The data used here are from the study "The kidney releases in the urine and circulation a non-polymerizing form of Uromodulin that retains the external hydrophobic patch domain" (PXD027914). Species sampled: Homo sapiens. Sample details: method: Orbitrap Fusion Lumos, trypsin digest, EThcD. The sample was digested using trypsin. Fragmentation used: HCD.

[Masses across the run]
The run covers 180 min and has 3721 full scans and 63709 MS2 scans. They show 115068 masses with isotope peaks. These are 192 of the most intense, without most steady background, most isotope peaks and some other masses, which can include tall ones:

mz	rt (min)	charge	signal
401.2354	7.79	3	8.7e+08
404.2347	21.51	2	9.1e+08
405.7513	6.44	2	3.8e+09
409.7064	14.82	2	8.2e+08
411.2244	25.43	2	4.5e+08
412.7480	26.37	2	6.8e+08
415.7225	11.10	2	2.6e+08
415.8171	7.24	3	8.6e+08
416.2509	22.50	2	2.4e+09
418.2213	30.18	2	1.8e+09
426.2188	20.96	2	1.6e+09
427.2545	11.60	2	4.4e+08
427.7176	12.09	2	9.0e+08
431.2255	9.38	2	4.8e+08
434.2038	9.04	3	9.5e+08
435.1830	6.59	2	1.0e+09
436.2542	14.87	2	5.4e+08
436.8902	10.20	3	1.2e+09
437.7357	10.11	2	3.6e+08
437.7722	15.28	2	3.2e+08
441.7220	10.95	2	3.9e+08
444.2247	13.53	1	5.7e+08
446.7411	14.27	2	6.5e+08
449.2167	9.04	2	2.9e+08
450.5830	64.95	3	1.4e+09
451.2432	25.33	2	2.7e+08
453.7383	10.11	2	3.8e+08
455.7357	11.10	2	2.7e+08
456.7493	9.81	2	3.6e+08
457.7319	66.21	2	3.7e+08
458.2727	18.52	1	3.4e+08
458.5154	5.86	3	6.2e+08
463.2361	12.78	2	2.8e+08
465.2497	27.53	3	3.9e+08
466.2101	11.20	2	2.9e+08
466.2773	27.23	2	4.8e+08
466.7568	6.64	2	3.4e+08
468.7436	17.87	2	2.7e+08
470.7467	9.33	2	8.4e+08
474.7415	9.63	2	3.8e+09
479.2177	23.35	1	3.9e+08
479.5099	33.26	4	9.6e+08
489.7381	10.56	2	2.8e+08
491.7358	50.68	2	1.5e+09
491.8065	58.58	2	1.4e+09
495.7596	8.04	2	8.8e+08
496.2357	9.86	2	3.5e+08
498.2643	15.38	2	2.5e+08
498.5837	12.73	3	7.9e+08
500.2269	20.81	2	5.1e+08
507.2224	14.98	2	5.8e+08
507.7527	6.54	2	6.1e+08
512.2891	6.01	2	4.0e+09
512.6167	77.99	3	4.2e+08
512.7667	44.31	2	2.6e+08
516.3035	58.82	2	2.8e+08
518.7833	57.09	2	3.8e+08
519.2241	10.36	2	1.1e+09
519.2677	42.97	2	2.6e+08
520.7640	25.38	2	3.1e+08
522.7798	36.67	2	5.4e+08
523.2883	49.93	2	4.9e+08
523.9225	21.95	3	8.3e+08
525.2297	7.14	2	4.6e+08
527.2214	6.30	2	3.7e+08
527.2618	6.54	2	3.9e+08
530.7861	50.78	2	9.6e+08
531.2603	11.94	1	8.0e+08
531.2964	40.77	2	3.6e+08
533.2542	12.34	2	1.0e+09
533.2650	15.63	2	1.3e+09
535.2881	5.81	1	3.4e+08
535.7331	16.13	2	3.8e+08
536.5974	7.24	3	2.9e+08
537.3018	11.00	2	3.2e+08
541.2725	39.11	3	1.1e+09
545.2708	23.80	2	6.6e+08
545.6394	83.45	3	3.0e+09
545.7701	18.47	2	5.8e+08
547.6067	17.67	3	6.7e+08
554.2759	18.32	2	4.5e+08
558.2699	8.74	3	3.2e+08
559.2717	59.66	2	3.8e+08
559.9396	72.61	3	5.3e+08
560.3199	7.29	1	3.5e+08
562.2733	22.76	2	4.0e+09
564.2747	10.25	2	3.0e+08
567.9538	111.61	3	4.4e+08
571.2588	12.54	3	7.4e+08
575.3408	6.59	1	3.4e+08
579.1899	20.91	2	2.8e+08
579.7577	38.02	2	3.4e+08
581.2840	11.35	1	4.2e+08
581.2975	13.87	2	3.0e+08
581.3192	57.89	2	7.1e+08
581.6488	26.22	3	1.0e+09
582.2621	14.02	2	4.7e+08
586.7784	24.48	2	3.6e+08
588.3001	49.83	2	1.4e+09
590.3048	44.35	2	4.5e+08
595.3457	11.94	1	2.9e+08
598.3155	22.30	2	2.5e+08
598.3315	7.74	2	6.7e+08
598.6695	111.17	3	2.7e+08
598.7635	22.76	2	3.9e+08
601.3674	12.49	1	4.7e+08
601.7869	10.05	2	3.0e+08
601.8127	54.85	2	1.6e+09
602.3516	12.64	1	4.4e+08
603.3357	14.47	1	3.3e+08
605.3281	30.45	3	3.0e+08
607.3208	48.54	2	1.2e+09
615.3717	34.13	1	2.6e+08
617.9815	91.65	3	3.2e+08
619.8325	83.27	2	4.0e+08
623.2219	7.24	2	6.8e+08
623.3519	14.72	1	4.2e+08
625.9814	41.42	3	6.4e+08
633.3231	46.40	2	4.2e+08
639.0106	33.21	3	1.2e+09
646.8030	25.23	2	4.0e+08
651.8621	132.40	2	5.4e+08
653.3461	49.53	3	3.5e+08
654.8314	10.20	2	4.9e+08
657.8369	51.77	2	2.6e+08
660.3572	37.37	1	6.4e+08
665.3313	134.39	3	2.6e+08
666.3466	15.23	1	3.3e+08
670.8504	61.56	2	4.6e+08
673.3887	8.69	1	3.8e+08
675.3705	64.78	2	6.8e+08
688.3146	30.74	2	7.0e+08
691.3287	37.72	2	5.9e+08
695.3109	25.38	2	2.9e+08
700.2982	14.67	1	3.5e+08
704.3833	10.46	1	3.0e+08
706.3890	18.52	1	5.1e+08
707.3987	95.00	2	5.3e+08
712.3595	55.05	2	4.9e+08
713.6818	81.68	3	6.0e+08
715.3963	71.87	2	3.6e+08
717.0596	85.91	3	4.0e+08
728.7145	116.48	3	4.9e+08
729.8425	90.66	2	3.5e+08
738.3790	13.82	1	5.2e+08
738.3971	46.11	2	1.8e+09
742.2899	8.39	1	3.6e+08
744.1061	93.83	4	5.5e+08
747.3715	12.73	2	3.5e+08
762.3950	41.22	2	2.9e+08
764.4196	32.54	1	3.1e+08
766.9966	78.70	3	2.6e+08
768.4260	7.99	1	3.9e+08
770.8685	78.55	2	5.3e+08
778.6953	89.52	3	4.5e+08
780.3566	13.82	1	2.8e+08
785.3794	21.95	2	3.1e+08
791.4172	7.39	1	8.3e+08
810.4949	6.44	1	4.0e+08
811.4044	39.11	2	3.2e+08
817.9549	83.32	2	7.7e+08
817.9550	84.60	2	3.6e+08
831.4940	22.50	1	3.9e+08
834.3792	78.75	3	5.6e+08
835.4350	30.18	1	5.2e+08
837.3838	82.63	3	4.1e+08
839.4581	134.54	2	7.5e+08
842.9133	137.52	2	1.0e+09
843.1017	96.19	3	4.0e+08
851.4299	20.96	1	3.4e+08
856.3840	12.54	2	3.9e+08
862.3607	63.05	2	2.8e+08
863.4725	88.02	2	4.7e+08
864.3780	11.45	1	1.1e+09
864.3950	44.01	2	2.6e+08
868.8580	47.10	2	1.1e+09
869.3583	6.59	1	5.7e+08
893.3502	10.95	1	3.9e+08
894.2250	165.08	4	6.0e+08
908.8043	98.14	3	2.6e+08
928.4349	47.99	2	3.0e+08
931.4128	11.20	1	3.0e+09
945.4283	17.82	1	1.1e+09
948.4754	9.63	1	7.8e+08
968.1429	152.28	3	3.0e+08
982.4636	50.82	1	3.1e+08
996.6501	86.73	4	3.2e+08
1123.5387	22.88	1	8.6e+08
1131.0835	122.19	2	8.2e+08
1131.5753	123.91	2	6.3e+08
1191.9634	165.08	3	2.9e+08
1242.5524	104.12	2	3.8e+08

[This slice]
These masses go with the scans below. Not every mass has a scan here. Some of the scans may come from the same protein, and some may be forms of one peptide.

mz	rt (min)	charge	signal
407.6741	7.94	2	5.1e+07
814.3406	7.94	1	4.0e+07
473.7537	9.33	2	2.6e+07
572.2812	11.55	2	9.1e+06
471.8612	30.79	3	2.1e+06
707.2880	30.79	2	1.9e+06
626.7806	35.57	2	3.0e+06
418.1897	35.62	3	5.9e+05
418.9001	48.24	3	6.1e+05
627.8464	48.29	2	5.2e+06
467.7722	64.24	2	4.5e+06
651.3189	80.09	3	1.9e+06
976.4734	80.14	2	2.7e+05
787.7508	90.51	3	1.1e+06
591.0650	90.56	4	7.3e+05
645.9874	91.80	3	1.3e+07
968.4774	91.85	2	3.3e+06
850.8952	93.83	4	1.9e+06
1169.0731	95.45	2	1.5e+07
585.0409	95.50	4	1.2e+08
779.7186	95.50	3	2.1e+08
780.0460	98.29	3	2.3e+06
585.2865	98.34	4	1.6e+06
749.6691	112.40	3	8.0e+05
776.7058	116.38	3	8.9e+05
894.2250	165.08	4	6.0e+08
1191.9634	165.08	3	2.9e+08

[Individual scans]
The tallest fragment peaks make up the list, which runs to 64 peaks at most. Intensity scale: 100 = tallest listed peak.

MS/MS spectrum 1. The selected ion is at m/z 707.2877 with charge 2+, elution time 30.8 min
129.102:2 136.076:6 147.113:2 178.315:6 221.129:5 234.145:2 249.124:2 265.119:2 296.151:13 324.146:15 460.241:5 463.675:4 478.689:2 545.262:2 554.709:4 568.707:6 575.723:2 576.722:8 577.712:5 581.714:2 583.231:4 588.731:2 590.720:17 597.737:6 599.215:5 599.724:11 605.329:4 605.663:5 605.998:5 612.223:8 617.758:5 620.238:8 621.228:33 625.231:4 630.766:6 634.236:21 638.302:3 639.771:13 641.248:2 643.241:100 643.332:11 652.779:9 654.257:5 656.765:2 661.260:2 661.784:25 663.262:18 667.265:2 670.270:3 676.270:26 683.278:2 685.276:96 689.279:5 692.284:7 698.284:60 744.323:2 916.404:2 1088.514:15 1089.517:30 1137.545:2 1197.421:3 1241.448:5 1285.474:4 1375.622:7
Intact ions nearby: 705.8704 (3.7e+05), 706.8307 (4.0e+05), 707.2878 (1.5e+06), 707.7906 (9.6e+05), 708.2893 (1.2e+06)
Candidate peptides:
* TFTC(cam)TAAYPESK + a calcium ion in place of two protons (+37.947 Da) (site open) (prob. 90%)
Source protein: Immunoglobulin heavy constant alpha 1 (IGHA1, P01876)
Fragment ions:
- 129.102: y1-H2O
- 136.076: immonium Y
- 147.113: y1
- 221.129: a2
- 234.145: y2
- 249.124: b2
- 583.231: y10++
- 643.241: y5-H2O
- 656.765: y11++
- 698.284: p-H2O++

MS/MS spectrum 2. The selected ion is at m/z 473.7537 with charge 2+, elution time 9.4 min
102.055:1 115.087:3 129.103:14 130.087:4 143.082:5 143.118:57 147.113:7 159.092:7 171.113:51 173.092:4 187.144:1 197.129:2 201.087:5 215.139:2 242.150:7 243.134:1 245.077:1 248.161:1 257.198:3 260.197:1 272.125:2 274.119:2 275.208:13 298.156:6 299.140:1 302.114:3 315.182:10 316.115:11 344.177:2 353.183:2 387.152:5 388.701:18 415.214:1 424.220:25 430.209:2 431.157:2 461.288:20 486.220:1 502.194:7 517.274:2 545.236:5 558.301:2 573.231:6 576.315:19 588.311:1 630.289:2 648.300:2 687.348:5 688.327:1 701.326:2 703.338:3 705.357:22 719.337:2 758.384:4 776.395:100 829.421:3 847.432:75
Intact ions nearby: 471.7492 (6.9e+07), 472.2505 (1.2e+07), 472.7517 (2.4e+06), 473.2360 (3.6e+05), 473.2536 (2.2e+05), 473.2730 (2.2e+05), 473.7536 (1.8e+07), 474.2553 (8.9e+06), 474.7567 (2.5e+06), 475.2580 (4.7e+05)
Candidate peptides:
* VAAEDWKK (prob. 99%)
Source protein: Immunoglobulin heavy constant alpha 1 (IGHA1, P01876) (or a close relative)
Fragment ions:
- 102.055: immonium E
- 115.087: int. AA-CO
- 129.103: y1-H2O
- 130.087: y1-NH3
- 143.082: int. AA
- 143.118: a2
- 147.113: y1
- 159.092: immonium W
- 171.113: b2
- 173.092: int. AE-CO
- 201.087: int. AE
- 242.150: b3
- 245.077: int. ED
- 257.198: y2-H2O
- 272.125: int. AAE
- 274.119: int. DW-CO
- 275.208: y2
- 302.114: int. DW
- 315.182: int. WK
- 316.115: int. AED
- 344.177: y5-H2O++
- 353.183: y5++
- 387.152: int. AAED
- 388.701: y6++
- 415.214: y7-H2O++
- 424.220: y7++
- 430.209: int. DWK
- 431.157: int. EDW
- 461.288: y3
- 486.220: b5
- 502.194: int. AEDW
- 558.301: y4-H2O
- 576.315: y4
- 687.348: y5-H2O
- 688.327: y5-NH3
- 705.357: y5
- 758.384: y6-H2O
- 776.395: y6
- 829.421: y7-H2O
- 847.432: y7

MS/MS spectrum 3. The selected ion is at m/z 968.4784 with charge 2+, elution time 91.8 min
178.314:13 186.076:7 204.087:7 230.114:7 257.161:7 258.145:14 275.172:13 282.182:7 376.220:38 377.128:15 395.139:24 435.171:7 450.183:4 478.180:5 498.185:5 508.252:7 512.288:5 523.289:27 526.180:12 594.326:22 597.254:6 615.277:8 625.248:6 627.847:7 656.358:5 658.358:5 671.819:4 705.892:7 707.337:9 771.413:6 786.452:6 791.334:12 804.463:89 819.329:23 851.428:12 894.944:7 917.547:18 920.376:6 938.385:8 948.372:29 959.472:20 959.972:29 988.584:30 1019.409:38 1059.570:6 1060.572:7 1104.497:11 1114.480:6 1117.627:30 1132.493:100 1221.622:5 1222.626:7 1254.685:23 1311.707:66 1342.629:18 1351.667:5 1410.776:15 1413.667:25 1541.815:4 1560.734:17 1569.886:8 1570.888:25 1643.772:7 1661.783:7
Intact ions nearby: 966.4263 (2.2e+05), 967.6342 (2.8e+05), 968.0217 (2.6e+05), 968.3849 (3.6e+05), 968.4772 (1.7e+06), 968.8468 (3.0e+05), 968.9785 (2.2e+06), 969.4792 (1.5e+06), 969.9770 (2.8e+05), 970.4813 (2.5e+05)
Candidate peptides:
* FSC(cam)MVGHEALPLAFTQK (prob. 99%)
Source protein: Immunoglobulin heavy constant alpha 1 (IGHA1, P01876) (or a close relative)
Fragment ions:
- 230.114: int. TQ
- 257.161: y2-H2O
- 258.145: y2-NH3
- 275.172: y2
- 282.182: int. ALP
- 376.220: y3
- 377.128: b3-H2O
- 395.139: b3
- 478.180: int. SC(cam)MV
- 498.185: a4
- 523.289: y4
- 526.180: b4
- 594.326: y5
- 597.254: a5
- 615.277: b11++
- 625.248: b5
- 627.847: y11++
- 656.358: y12++
- 658.358: int. PLAFTQ
- 671.819: b12++
- 705.892: y13++
- 707.337: b13++
- 771.413: y14++
- 786.452: y7-H2O
- 791.334: a7
- 804.463: y7
- 819.329: b7
- 851.428: y15++
- 894.944: y16++
- 917.547: y8
- 920.376: a8
- 948.372: b8
- 959.472: p-H2O++
- 959.972: p-NH3++
- 988.584: y9
- 1019.409: b9
- 1104.497: a10
- 1114.480: b10-H2O
- 1117.627: y10
- 1132.493: b10
- 1254.685: y11
- 1311.707: y12
- 1342.629: b12
- 1410.776: y13
- 1413.667: b13
- 1541.815: y14
- 1560.734: b14
- 1643.772: b15-H2O
- 1661.783: b15

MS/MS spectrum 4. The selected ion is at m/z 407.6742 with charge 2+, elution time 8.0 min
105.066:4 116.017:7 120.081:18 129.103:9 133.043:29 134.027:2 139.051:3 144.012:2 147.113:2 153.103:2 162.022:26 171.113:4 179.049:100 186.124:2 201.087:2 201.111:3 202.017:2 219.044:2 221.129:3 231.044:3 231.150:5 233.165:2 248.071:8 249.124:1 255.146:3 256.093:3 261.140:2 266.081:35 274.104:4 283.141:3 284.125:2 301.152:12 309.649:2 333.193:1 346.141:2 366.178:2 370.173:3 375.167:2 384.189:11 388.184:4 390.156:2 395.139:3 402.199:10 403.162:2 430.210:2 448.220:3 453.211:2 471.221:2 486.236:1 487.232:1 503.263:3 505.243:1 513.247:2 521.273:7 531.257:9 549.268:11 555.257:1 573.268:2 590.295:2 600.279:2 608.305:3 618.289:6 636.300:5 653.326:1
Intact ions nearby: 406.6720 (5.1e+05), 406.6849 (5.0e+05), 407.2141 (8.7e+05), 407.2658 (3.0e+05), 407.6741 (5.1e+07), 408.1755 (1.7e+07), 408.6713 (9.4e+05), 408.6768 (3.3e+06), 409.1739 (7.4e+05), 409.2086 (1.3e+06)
Candidate peptides:
* KGDTFSC(cam) (prob. 98%)
Source protein: Immunoglobulin heavy constant alpha 1 (IGHA1, P01876)
Fragment ions:
- 120.081: immonium F
- 133.043: immonium C(cam)
- 179.049: y1
- 186.124: b2
- 221.129: int. TF-CO
- 248.071: y2-H2O
- 249.124: int. TF
- 256.093: int. GDT-H2O
- 266.081: y2
- 274.104: int. GDT
- 283.141: b3-H2O
- 284.125: b3-NH3
- 301.152: b3
- 309.649: b6-H2O++
- 384.189: b4-H2O
- 395.139: y3-H2O
- 402.199: b4
- 521.273: a5
- 531.257: b5-H2O
- 549.268: b5
- 608.305: a6
- 618.289: b6-H2O
- 636.300: b6

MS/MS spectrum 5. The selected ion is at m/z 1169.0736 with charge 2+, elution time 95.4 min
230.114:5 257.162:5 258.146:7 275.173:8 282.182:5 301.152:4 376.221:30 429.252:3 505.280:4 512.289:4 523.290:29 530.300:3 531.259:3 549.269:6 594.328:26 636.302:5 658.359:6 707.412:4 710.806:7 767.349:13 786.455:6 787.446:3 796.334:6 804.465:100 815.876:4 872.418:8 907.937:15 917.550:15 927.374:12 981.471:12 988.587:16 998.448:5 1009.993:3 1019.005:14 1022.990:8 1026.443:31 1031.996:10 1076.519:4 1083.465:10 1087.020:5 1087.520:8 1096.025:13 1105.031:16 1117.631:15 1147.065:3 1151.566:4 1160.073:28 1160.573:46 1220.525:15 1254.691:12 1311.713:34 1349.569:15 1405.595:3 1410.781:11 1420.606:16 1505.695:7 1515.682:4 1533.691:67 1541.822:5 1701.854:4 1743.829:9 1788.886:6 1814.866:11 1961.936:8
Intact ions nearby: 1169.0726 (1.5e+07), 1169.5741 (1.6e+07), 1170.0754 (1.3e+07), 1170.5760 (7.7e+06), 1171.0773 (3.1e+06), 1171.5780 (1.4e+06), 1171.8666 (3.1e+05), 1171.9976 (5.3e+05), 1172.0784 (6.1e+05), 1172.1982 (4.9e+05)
Against scan 3, this peptide measures about 401.19 Da heavier. Shared peaks include scan 3's y7, y8, y9, y10, y11, y12, y13 and y14. Shifted by that mass: that scan's b3 to 796.334 (b7 here), b4 to 927.374 (b8 here), b5 to 1026.443 (b9 here), b7 to 1220.525 (b11 here), b8 to 1349.569 (b12 here).
Candidate peptides:
* KGDTFSC(cam)MVGHEALPLAFTQK (prob. 99%)
Source protein: Immunoglobulin heavy constant alpha 1 (IGHA1, P01876)
Fragment ions:
- 230.114: int. TQ
- 257.162: y2-H2O
- 258.146: y2-NH3
- 275.173: y2
- 282.182: int. ALP
- 301.152: b3
- 376.221: y3
- 429.252: int. PLAF
- 505.280: y4-H2O
- 523.290: y4
- 530.300: int. PLAFT
- 531.259: b5-H2O
- 549.269: b5
- 594.328: y5
- 636.302: b6
- 658.359: int. PLAFTQ
- 707.412: y6
- 710.806: b13++
- 767.349: b14++
- 786.455: y7-H2O
- 787.446: y7-NH3
- 796.334: b7
- 804.465: y7
- 815.876: b15++
- 872.418: b16++
- 907.937: b17++
- 917.550: y8
- 927.374: b8
- 981.471: b18++
- 988.587: y9
- 998.448: a9
- 1009.993: y18-H2O++
- 1019.005: y18++
- 1022.990: b19-H2O++
- 1026.443: b9
- 1031.996: b19++
- 1076.519: y19++
- 1083.465: b10
- 1087.020: b20-H2O++
- 1087.520: b20-NH3++
- 1096.025: b20++
- 1105.031: y20++
- 1117.631: y10
- 1160.073: p-H2O++
- 1160.573: p-NH3++
- 1220.525: b11
- 1254.691: y11
- 1311.713: y12
- 1349.569: b12
- 1410.781: y13
- 1420.606: b13
- 1505.695: a14
- 1515.682: b14-H2O
- 1533.691: b14
- 1541.822: y14
- 1701.854: y15
- 1743.829: b16
- 1788.886: y16
- 1814.866: b17
- 1961.936: b18

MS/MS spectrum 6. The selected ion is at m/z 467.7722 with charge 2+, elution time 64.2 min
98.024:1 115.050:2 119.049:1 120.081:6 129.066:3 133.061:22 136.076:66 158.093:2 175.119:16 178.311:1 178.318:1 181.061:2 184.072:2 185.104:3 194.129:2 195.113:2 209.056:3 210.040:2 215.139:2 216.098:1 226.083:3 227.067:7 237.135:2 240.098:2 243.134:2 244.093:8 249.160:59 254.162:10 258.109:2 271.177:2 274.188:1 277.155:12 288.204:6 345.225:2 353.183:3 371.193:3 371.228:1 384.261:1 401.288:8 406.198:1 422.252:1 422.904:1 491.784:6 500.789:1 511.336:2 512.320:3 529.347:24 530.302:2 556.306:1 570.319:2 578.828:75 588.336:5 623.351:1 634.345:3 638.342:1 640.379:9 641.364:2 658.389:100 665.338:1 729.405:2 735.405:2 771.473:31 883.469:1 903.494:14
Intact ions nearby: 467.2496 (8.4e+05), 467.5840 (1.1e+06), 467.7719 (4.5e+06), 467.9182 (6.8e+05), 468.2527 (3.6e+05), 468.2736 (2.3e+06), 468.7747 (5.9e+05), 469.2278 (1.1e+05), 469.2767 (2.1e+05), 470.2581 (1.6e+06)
Candidate peptides:
* YLEQLLR (prob. 99%)
Source protein: Alpha-S1-casein (CSN1S1, P02662, Bos taurus), a common contaminant
Fragment ions:
- 136.076: immonium Y
- 158.093: y1-NH3
- 175.119: y1
- 215.139: int. LE-CO
- 240.098: int. EQ-H2O
- 243.134: int. LE
- 249.160: a2
- 258.109: int. EQ
- 271.177: y2-NH3
- 277.155: b2
- 288.204: y2
- 353.183: int. LEQ-H2O
- 371.193: int. LEQ
- 384.261: y3-NH3
- 401.288: y3
- 406.198: b3
- 511.336: y4-H2O
- 512.320: y4-NH3
- 529.347: y4
- 640.379: y5-H2O
- 641.364: y5-NH3
- 658.389: y5
- 771.473: y6

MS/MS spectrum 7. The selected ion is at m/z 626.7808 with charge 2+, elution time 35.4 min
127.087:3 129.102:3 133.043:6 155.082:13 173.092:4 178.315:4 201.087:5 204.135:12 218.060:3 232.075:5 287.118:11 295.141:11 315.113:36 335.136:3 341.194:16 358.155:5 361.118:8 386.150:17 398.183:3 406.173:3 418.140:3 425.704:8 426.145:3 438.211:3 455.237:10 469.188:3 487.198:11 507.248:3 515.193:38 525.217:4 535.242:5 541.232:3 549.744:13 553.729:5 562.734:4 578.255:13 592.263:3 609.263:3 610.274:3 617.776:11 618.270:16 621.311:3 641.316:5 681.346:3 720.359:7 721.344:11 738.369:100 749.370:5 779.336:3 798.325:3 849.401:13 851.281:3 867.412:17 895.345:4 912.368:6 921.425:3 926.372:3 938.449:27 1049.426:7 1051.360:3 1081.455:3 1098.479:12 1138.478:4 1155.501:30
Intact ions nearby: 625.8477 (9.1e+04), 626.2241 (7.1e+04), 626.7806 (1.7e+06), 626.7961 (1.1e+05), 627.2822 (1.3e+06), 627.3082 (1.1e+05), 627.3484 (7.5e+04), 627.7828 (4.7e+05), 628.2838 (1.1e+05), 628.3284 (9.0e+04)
Candidate peptides:
* PGC(cam)AEPWNHGK (prob. 99%)
Source protein: Immunoglobulin heavy constant alpha 1 (IGHA1, P01876)
Fragment ions:
- 127.087: a2
- 129.102: y1-H2O
- 133.043: immonium C(cam)
- 155.082: b2
- 173.092: int. AE-CO
- 201.087: int. AE
- 204.135: y2
- 218.060: int. GC(cam)
- 232.075: int. C(cam)A
- 287.118: a3
- 315.113: b3
- 341.194: y3
- 358.155: a4
- 361.118: int. C(cam)AE
- 386.150: b4
- 398.183: int. PWN
- 418.140: int. GC(cam)AE
- 438.211: y4-NH3
- 455.237: y4
- 487.198: a5
- 515.193: b5
- 525.217: b9++
- 535.242: int. PWNH
- 541.232: y9-NH3++
- 549.744: y9++
- 553.729: b10++
- 578.255: y10++
- 592.263: int. PWNHG
- 617.776: p-H2O++
- 618.270: p-NH3++
- 641.316: y5
- 721.344: y6-NH3
- 738.369: y6
- 798.325: b7
- 849.401: y7-H2O
- 867.412: y7
- 895.345: b8-NH3
- 912.368: b8
- 921.425: y8-NH3
- 938.449: y8
- 1049.426: b9
- 1081.455: y9-NH3
- 1098.479: y9
- 1138.478: y10-NH3
- 1155.501: y10

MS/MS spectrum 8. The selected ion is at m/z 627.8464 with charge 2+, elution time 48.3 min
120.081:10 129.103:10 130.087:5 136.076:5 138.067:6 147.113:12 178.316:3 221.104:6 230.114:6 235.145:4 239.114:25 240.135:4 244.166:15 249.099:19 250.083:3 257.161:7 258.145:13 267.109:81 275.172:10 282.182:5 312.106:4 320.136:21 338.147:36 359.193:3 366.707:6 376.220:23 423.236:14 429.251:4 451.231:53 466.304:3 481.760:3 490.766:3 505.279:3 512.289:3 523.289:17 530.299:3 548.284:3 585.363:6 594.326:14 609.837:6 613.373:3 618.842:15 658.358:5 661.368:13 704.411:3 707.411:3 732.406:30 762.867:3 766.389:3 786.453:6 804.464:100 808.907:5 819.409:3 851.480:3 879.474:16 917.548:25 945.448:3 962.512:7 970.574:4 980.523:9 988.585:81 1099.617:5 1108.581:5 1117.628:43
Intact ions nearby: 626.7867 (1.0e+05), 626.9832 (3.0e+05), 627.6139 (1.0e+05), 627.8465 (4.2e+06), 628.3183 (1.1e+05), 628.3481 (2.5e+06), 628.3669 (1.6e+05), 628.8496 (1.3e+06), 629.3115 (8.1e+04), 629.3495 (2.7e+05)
Relative to scan 3, this peptide measures about 681.26 Da lighter. Shared peaks include scan 3's y2, y3, y4, y5, y7, y8, y9 and y10. Moved by the same mass: that scan's b8 to 267.109 (b2 here), b9 to 338.147 (b3 here), b10 to 451.231 (b4 here), b12 to 661.368 (b6 here), b13 to 732.406 (b7 here).
Candidate peptides:
* HEALPLAFTQK (prob. 99%)
Source protein: Immunoglobulin heavy constant alpha 1 (IGHA1, P01876) (or a close relative)
Fragment ions:
- 120.081: immonium F
- 129.103: y1-H2O
- 130.087: y1-NH3
- 147.113: y1
- 230.114: int. TQ
- 239.114: a2
- 249.099: b2-H2O
- 257.161: y2-H2O
- 258.145: y2-NH3
- 267.109: b2
- 275.172: y2
- 282.182: int. ALP
- 320.136: b3-H2O
- 338.147: b3
- 359.193: y3-NH3
- 366.707: b7++
- 376.220: y3
- 423.236: a4
- 429.251: int. PLAF
- 451.231: b4
- 481.760: b9-H2O++
- 490.766: b9++
- 505.279: y4-H2O
- 523.289: y4
- 530.299: int. PLAFT
- 548.284: b5
- 594.326: y5
- 618.842: p-H2O++
- 658.358: int. PLAFTQ
- 661.368: b6
- 704.411: a7
- 707.411: y6
- 732.406: b7
- 786.453: y7-H2O
- 804.464: y7
- 851.480: a8
- 879.474: b8
- 917.548: y8
- 962.512: b9-H2O
- 970.574: y9-H2O
- 980.523: b9
- 988.585: y9
- 1099.617: y10-H2O
- 1108.581: b10
- 1117.628: y10

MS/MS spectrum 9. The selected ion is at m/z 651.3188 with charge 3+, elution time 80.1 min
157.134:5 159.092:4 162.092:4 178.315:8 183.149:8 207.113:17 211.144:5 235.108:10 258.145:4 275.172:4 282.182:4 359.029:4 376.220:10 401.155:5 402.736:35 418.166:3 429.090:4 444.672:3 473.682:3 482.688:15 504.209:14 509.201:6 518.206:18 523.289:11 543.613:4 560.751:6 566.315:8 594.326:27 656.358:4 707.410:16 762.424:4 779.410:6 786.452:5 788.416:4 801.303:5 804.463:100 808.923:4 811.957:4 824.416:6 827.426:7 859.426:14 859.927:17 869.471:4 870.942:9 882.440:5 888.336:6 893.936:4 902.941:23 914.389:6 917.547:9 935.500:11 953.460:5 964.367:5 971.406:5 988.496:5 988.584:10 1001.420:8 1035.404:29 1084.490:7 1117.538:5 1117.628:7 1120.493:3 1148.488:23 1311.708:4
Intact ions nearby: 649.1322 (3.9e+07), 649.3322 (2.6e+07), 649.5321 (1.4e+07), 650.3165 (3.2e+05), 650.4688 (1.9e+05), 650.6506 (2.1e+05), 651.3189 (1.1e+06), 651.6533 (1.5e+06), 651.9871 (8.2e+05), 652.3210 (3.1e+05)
Against scan 3, this peptide measures about 15.99 Da heavier. Recurring here: that scan's y4, y5, y7, y8, y9, y10, y12 and y12++. Moved by the same mass, divided by the ion's charge: scan 3's b8 to 964.367, b9 to 1035.404, b10 to 1148.488, y14++ to 779.410, y15++ to 859.426.
Candidate peptides:
* FSC(cam)M(ox)VGHEALPLAFTQK (prob. 99%)
Source protein: Immunoglobulin heavy constant alpha 1 (IGHA1, P01876) (or a close relative)
Fragment ions:
- 183.149: int. LP-CO
- 207.113: a2
- 211.144: int. LP
- 235.108: b2
- 258.145: y2-NH3
- 275.172: y2
- 282.182: int. ALP
- 376.220: y3
- 402.736: y7++
- 418.166: b7++
- 473.682: b8-H2O++
- 482.688: b8++
- 509.201: b9-H2O++
- 518.206: b9++
- 523.289: y4
- 594.326: y5
- 656.358: y12++
- 707.410: y6
- 779.410: y14++
- 786.452: y7-H2O
- 804.463: y7
- 827.426: y15-CH4SO++
- 859.426: y15++
- 859.927: y15++ isotope
- 870.942: y16-CH4SO++
- 893.936: y16-H2O++
- 902.941: y16++
- 917.547: y8
- 964.367: b8
- 971.406: b9-CH4SO
- 988.584: y9
- 1035.404: b9
- 1084.490: b10-CH4SO
- 1117.628: y10
- 1120.493: a10
- 1148.488: b10
- 1311.708: y12

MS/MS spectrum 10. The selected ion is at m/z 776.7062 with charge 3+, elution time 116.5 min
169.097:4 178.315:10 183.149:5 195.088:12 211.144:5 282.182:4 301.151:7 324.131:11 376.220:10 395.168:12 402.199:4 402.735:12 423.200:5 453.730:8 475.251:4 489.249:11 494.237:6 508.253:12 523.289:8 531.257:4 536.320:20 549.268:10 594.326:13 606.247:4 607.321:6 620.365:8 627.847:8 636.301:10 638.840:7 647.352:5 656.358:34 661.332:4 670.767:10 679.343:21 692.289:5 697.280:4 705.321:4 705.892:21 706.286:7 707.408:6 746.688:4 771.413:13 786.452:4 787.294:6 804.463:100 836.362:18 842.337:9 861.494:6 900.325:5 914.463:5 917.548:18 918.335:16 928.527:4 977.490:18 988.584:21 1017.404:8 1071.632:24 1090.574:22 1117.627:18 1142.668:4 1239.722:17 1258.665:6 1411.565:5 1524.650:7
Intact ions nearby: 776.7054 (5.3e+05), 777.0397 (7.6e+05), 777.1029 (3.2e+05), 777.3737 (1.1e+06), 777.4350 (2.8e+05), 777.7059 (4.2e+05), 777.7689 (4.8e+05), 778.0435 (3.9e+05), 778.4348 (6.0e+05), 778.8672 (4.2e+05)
Compared with scan 5, this peptide measures about 9.04 Da lighter. Shared peaks include that scan's y3, y4, y5, y6, y7, y8, y9 and y10. Moved by the same mass, divided by the ion's charge: that scan's b7 to 787.294, b8 to 918.335, b9 to 1017.404, b13 to 1411.565, b13++ to 706.286.
Candidate peptides:
* KGDTFSC(triox)MVGHEALPLAFTQK (prob. 90%)
Source protein: Immunoglobulin heavy constant alpha 1 (IGHA1, P01876)
Fragment ions:
- 169.097: b2-NH3
- 183.149: int. LP-CO
- 195.088: int. GH
- 211.144: int. LP
- 282.182: int. ALP
- 301.151: b3
- 324.131: int. GHE
- 376.220: y3
- 395.168: int. GHEA
- 402.199: b4
- 402.735: y7++
- 423.200: int. VGHE
- 523.289: y4
- 531.257: b5-H2O
- 549.268: b5
- 594.326: y5
- 606.247: b11++
- 627.847: y11++
- 636.301: b6
- 647.352: y12-H2O++
- 656.358: y12++
- 670.767: b12++
- 697.280: b13-H2O++
- 705.892: y13++
- 706.286: b13++
- 707.408: y6
- 771.413: y14++
- 786.452: y7-H2O
- 787.294: b7
- 804.463: y7
- 900.325: b8-H2O
- 917.548: y8
- 918.335: b8
- 988.584: y9
- 1017.404: b9
- 1117.627: y10
- 1411.565: b13
- 1524.650: b14

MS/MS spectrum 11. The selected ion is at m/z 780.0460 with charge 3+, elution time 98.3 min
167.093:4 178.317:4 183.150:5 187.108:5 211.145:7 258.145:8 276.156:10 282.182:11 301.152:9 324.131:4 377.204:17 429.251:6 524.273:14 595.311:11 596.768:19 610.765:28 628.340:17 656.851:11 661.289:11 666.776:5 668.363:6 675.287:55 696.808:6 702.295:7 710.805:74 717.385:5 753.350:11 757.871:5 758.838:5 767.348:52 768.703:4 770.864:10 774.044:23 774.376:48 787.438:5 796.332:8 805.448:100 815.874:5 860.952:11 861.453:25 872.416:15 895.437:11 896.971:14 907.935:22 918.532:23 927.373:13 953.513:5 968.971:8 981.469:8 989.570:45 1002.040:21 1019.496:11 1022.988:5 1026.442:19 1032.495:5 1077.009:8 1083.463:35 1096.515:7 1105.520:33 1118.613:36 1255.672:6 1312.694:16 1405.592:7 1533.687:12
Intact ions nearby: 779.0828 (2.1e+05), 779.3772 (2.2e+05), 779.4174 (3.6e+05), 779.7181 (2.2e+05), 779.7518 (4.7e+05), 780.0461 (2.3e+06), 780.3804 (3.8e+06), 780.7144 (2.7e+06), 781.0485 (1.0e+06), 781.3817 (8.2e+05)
Compared with scan 5, this peptide measures about 0.98 Da heavier. Shared peaks include scan 5's b10, b13++, b14, b14++, b15++, b16++, b17++ and b18++. Moved by the same mass, divided by the ion's charge: that scan's b20++ to 1096.515, y2 to 276.156, y3 to 377.204, y4 to 524.273, y5 to 595.311.
Candidate peptides:
* KGDTFSC(cam)MVGHEALPLAFTQ(deam)K (prob. 99%)
Source protein: Immunoglobulin heavy constant alpha 1 (IGHA1, P01876)
Fragment ions:
- 183.150: int. LP-CO
- 211.145: int. LP
- 258.145: y2-H2O
- 276.156: y2
- 282.182: int. ALP
- 301.152: b3
- 324.131: int. GHE
- 377.204: y3
- 429.251: int. PLAF
- 524.273: y4
- 595.311: y5
- 610.765: b11++
- 628.340: y11++
- 656.851: y12++
- 666.776: b12-NH3++
- 675.287: b12++
- 702.295: b13-NH3++
- 710.805: b13++
- 758.838: b14-NH3++
- 767.348: b14++
- 774.044: p-H2O+++
- 774.376: p-NH3+++
- 787.438: y7-H2O
- 796.332: b7
- 805.448: y7
- 815.874: b15++
- 872.416: b16++
- 895.437: y16++
- 907.935: b17++
- 918.532: y8
- 927.373: b8
- 968.971: y17++
- 981.469: b18++
- 989.570: y9
- 1019.496: y18++
- 1022.988: b19-H2O++
- 1026.442: b9
- 1077.009: y19++
- 1083.463: b10
- 1096.515: b20++
- 1105.520: y20++
- 1118.613: y10
- 1255.672: y11
- 1312.694: y12
- 1533.687: b14

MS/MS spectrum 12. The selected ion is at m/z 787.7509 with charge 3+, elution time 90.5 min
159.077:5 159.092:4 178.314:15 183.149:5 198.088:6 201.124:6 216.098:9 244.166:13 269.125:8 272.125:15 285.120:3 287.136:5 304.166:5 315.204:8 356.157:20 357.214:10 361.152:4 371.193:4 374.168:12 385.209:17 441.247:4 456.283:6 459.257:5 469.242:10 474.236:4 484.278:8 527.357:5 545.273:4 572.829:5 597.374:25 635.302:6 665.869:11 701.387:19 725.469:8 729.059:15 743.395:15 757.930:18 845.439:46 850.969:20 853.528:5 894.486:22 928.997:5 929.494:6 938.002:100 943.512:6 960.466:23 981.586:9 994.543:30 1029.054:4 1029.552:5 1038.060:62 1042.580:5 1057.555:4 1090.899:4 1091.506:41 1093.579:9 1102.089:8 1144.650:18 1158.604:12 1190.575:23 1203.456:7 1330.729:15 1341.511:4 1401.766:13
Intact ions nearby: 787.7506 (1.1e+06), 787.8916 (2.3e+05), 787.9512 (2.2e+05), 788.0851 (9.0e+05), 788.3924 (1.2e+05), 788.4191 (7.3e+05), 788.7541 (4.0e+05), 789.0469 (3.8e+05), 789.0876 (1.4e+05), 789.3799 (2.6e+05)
Candidate peptides:
* ASQSISSWLAWYQQKPGKAPK (prob. 99%)
Source protein: Immunoglobulin kappa variable 1-5 (IGKV1-5, P01602)
Fragment ions:
- 159.077: b2
- 159.092: immonium W
- 198.088: int. SQ-H2O
- 201.124: int. SI
- 216.098: int. SQ
- 244.166: y2
- 269.125: b3-H2O
- 287.136: b3
- 315.204: y3
- 356.157: b4-H2O
- 361.152: int. SSW
- 374.168: b4
- 469.242: b5-H2O
- 474.236: int. ISSW
- 572.829: y10++
- 597.374: y6
- 665.869: y11++
- 701.387: y12++
- 725.469: y7
- 757.930: y13++
- 850.969: y14++
- 853.528: y8
- 894.486: y15++
- 928.997: y16-H2O++
- 929.494: y16-NH3++
- 938.002: y16++
- 981.586: y9
- 994.543: y17++
- 1029.054: y18-H2O++
- 1029.552: y18-NH3++
- 1038.060: y18++
- 1093.579: y19-NH3++
- 1102.089: y19++
- 1144.650: y10
- 1330.729: y11
- 1401.766: y12
Another precursor seems to contribute: GVDIVMDPLGGSDTAK, 2+, precursor 787.89. Ions: b3 272.125, b4 385.209, b5 484.278, y7 635.302, y9 845.439, y10 960.466, y11 1091.506, y12 1190.575

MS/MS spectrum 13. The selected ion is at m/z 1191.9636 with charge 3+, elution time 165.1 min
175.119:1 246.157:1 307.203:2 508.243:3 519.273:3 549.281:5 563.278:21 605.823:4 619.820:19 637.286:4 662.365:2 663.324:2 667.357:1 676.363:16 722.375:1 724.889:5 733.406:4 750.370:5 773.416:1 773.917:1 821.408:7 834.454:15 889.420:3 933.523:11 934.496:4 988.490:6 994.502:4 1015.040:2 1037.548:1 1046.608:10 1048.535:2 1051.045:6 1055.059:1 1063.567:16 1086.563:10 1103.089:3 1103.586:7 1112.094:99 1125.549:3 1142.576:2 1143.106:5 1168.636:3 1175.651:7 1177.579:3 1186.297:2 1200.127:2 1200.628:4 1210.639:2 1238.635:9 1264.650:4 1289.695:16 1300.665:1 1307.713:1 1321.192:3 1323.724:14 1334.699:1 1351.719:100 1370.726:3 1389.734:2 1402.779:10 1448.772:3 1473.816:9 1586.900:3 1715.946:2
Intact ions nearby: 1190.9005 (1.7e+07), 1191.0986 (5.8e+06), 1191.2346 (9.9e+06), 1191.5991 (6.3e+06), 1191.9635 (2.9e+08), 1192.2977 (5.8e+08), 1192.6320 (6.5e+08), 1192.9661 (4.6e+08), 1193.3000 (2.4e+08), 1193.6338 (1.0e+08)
Candidate peptides:
* SGNTFRPEVHLLPPPSEELALNELVTLTC(cam)LAR (prob. 99%)
Source protein: Immunoglobulin heavy constant alpha 1 (IGHA1, P01876) (or a close relative)
Fragment ions:
- 175.119: y1
- 246.157: y2
- 508.243: int. PPPSE
- 519.273: y4
- 563.278: b10++
- 619.820: b11++
- 637.286: int. PPPSEE
- 663.324: b6
- 667.357: b12-H2O++
- 676.363: b12++
- 724.889: b13++
- 733.406: y6
- 773.416: b14++
- 773.917: b14++ isotope
- 834.454: y7
- 889.420: b8
- 933.523: y8
- 988.490: b9
- 994.502: b18++
- 1015.040: y18++
- 1046.608: y9
- 1051.045: b19++
- 1055.059: y19-NH3++
- 1063.567: y19++
- 1086.563: b20++
- 1103.089: y20-H2O++
- 1103.586: y20-NH3++
- 1112.094: y20++
- 1125.549: b10
- 1143.106: b21++
- 1168.636: y21++
- 1175.651: y10
- 1186.297: p-NH3+++
- 1200.127: b22++
- 1200.628: b22++ isotope
- 1210.639: a11
- 1238.635: b11
- 1264.650: b23++
- 1289.695: y11
- 1321.192: b24++
- 1323.724: a12
- 1334.699: b12-NH3
- 1351.719: b12
- 1370.726: b25++
- 1402.779: y12
- 1448.772: b13
- 1473.816: y13
- 1586.900: y14
- 1715.946: y15

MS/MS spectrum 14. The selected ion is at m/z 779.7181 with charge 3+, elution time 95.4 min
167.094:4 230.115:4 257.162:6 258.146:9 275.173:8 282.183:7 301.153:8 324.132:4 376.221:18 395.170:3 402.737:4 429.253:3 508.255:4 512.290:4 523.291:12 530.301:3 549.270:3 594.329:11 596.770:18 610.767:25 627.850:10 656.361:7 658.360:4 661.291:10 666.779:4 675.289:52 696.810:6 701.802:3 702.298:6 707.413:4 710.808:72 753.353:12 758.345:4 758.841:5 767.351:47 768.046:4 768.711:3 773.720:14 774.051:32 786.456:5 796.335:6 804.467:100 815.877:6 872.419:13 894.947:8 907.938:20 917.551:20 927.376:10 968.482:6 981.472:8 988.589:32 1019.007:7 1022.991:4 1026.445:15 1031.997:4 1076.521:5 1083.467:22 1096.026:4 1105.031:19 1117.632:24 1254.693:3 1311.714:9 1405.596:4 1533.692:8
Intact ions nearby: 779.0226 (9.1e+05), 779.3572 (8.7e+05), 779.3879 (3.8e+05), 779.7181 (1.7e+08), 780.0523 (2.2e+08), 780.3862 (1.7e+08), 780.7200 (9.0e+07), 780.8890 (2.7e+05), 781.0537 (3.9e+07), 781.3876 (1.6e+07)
Same neutral mass as scan 5, at another charge and at about the same time. The peaks in common include scan 5's y8, y9, y10, y11, y12, y18++, y19++ and y20++.
Candidate peptides:
* KGDTFSC(cam)MVGHEALPLAFTQK (prob. 99%)
Source protein: Immunoglobulin heavy constant alpha 1 (IGHA1, P01876)
Fragment ions:
- 230.115: int. TQ
- 257.162: y2-H2O
- 258.146: y2-NH3
- 275.173: y2
- 282.183: int. ALP
- 301.153: b3
- 324.132: int. GHE
- 376.221: y3
- 395.170: int. GHEA
- 402.737: y7++
- 429.253: int. PLAF
- 523.291: y4
- 530.301: int. PLAFT
- 549.270: b5
- 594.329: y5
- 610.767: b11++
- 627.850: y11++
- 656.361: y12++
- 658.360: int. PLAFTQ
- 666.779: b12-NH3++
- 675.289: b12++
- 701.802: b13-H2O++
- 702.298: b13-NH3++
- 707.413: y6
- 710.808: b13++
- 758.345: b14-H2O++
- 758.841: b14-NH3++
- 767.351: b14++
- 773.720: p-H2O+++
- 774.051: p-NH3+++
- 786.456: y7-H2O
- 796.335: b7
- 804.467: y7
- 815.877: b15++
- 872.419: b16++
- 894.947: y16++
- 907.938: b17++
- 917.551: y8
- 927.376: b8
- 968.482: y17++
- 981.472: b18++
- 988.589: y9
- 1019.007: y18++
- 1022.991: b19-H2O++
- 1026.445: b9
- 1031.997: b19++
- 1076.521: y19++
- 1083.467: b10
- 1096.026: b20++
- 1105.031: y20++
- 1117.632: y10
- 1254.693: y11
- 1311.714: y12
- 1533.692: b14

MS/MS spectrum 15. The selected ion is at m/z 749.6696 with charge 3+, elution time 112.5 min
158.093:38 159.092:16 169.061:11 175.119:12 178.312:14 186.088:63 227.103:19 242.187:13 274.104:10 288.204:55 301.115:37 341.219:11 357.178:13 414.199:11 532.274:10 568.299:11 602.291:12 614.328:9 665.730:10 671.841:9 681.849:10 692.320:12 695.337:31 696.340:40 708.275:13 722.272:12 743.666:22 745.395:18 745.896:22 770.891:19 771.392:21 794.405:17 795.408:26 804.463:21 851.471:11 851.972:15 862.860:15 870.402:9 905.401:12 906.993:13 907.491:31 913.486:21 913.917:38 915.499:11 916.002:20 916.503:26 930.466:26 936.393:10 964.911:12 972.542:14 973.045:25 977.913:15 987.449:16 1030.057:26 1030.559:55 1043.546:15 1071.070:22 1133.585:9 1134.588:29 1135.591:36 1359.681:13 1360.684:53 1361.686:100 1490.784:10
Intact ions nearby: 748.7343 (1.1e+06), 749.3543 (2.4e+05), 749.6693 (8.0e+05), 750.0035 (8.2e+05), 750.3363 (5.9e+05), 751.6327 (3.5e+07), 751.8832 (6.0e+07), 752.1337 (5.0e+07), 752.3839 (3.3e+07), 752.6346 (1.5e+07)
Candidate peptides:
* GDTFSC(cam)MVGHEALPLAFTQK + a calcium ion in place of two protons (+37.947 Da) (site open) (prob. 40%)
Source protein: Immunoglobulin heavy constant alpha 1 (IGHA1, P01876), if the peptide is right
Fragment ions:
- 274.104: b3
- 665.730: b12++
- 692.320: y18+++
- 722.272: b13++
- 743.666: p-H2O+++
- 804.463: y7
- 862.860: b16++
- 870.402: y15++
- 905.401: y16-NH3++
- 913.917: y16++
- 936.393: b17++
- 977.913: b18-H2O++
- 987.449: y17++

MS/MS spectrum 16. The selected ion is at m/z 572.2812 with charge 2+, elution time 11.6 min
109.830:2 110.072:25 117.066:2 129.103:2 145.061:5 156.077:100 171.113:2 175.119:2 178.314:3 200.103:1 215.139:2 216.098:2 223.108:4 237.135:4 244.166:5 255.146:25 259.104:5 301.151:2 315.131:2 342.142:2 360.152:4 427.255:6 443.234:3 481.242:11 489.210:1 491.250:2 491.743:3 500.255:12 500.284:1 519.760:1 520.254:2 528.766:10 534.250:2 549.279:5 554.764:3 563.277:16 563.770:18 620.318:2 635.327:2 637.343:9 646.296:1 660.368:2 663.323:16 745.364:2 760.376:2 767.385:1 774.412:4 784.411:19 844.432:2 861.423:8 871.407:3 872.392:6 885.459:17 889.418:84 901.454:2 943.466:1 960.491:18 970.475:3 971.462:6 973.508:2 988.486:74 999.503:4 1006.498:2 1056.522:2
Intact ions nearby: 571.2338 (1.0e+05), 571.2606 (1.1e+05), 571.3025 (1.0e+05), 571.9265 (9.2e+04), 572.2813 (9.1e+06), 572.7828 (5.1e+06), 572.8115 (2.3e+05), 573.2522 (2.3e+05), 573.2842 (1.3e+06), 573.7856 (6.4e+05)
Relative to scan 13, the neutral mass is about 2430.32 Da lighter. Shared peaks include that scan's b6, b8 and b9.
Candidate peptides:
* SGNTFRPEVH (prob. 99%)
Source protein: Immunoglobulin heavy constant alpha 1 (IGHA1, P01876) (or a close relative)
Fragment ions:
- 110.072: immonium H
- 117.066: a2
- 145.061: b2
- 156.077: y1
- 216.098: int. NT
- 237.135: y2-H2O
- 255.146: y2
- 259.104: b3
- 342.142: b4-H2O
- 360.152: b4
- 443.234: y7++
- 481.242: y4
- 489.210: b5-H2O
- 491.250: y8-H2O++
- 491.743: y8-NH3++
- 500.255: y8++
- 519.760: y9-H2O++
- 520.254: y9-NH3++
- 528.766: y9++
- 563.277: p-H2O++
- 563.770: p-NH3++
- 620.318: y5-NH3
- 635.327: a6
- 637.343: y5
- 646.296: b6-NH3
- 663.323: b6
- 760.376: b7
- 767.385: y6-NH3
- 784.411: y6
- 861.423: a8
- 871.407: b8-H2O
- 872.392: b8-NH3
- 885.459: y7
- 889.418: b8
- 960.491: a9
- 970.475: b9-H2O
- 971.462: b9-NH3
- 988.486: b9
- 999.503: y8
- 1056.522: y9

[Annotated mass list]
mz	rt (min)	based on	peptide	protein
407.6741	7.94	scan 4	KGDTFSC(cam)	IGHA1
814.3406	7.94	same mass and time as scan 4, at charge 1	KGDTFSC(cam)	IGHA1
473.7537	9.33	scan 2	VAAEDWKK	IGHA1 (or a close relative)
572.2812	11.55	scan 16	SGNTFRPEVH	IGHA1 (or a close relative)
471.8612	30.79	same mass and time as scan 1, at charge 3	TFTC(cam)TAAYPESK, carrying a calcium ion in place of two protons (+37.947 Da) at an undetermined site	IGHA1
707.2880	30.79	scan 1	TFTC(cam)TAAYPESK with a calcium ion in place of two protons (+37.947 Da) (unlocalised)	IGHA1
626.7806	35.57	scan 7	PGC(cam)AEPWNHGK	IGHA1
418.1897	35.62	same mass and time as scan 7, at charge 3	PGC(cam)AEPWNHGK	IGHA1
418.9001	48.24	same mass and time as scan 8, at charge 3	HEALPLAFTQK	IGHA1 (or a close relative)
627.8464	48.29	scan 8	HEALPLAFTQK	IGHA1 (or a close relative)
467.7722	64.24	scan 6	YLEQLLR	CSN1S1 of Bos taurus, a contaminant
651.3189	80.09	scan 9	FSC(cam)M(ox)VGHEALPLAFTQK	IGHA1 (or a close relative)
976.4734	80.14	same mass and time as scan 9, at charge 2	FSC(cam)M(ox)VGHEALPLAFTQK	IGHA1 (or a close relative)
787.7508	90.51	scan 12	ASQSISSWLAWYQQKPGKAPK	IGKV1-5
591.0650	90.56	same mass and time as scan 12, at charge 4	ASQSISSWLAWYQQKPGKAPK	IGKV1-5
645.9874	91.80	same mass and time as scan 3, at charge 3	FSC(cam)MVGHEALPLAFTQK	IGHA1 (or a close relative)
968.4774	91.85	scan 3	FSC(cam)MVGHEALPLAFTQK	IGHA1 (or a close relative)
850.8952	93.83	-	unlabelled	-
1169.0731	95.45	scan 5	KGDTFSC(cam)MVGHEALPLAFTQK	IGHA1
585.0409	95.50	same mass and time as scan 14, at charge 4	KGDTFSC(cam)MVGHEALPLAFTQK	IGHA1
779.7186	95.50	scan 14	KGDTFSC(cam)MVGHEALPLAFTQK	IGHA1
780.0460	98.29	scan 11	KGDTFSC(cam)MVGHEALPLAFTQ(deam)K	IGHA1
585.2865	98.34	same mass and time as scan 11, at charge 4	KGDTFSC(cam)MVGHEALPLAFTQ(deam)K	IGHA1
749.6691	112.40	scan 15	GDTFSC(cam)MVGHEALPLAFTQK, carrying a calcium ion in place of two protons (+37.947 Da) at an undetermined site (only a guess)	IGHA1, if the peptide is right
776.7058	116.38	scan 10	KGDTFSC(triox)MVGHEALPLAFTQK	IGHA1
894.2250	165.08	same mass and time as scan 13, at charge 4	SGNTFRPEVHLLPPPSEELALNELVTLTC(cam)LAR	IGHA1 (or a close relative)
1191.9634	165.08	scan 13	SGNTFRPEVHLLPPPSEELALNELVTLTC(cam)LAR	IGHA1 (or a close relative)

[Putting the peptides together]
- Scans 1, 2, 3, 4, 5, 7, 8, 9, 10, 11, 13, 14 and 16: 9 peptides of Immunoglobulin heavy constant alpha 1 (IGHA1, P01876). These scans cover residues 190-212, 222-253 and 300-327 of its 398 residues. 5 of the peptides could also come from a close relative. Scan 15 may belong here too.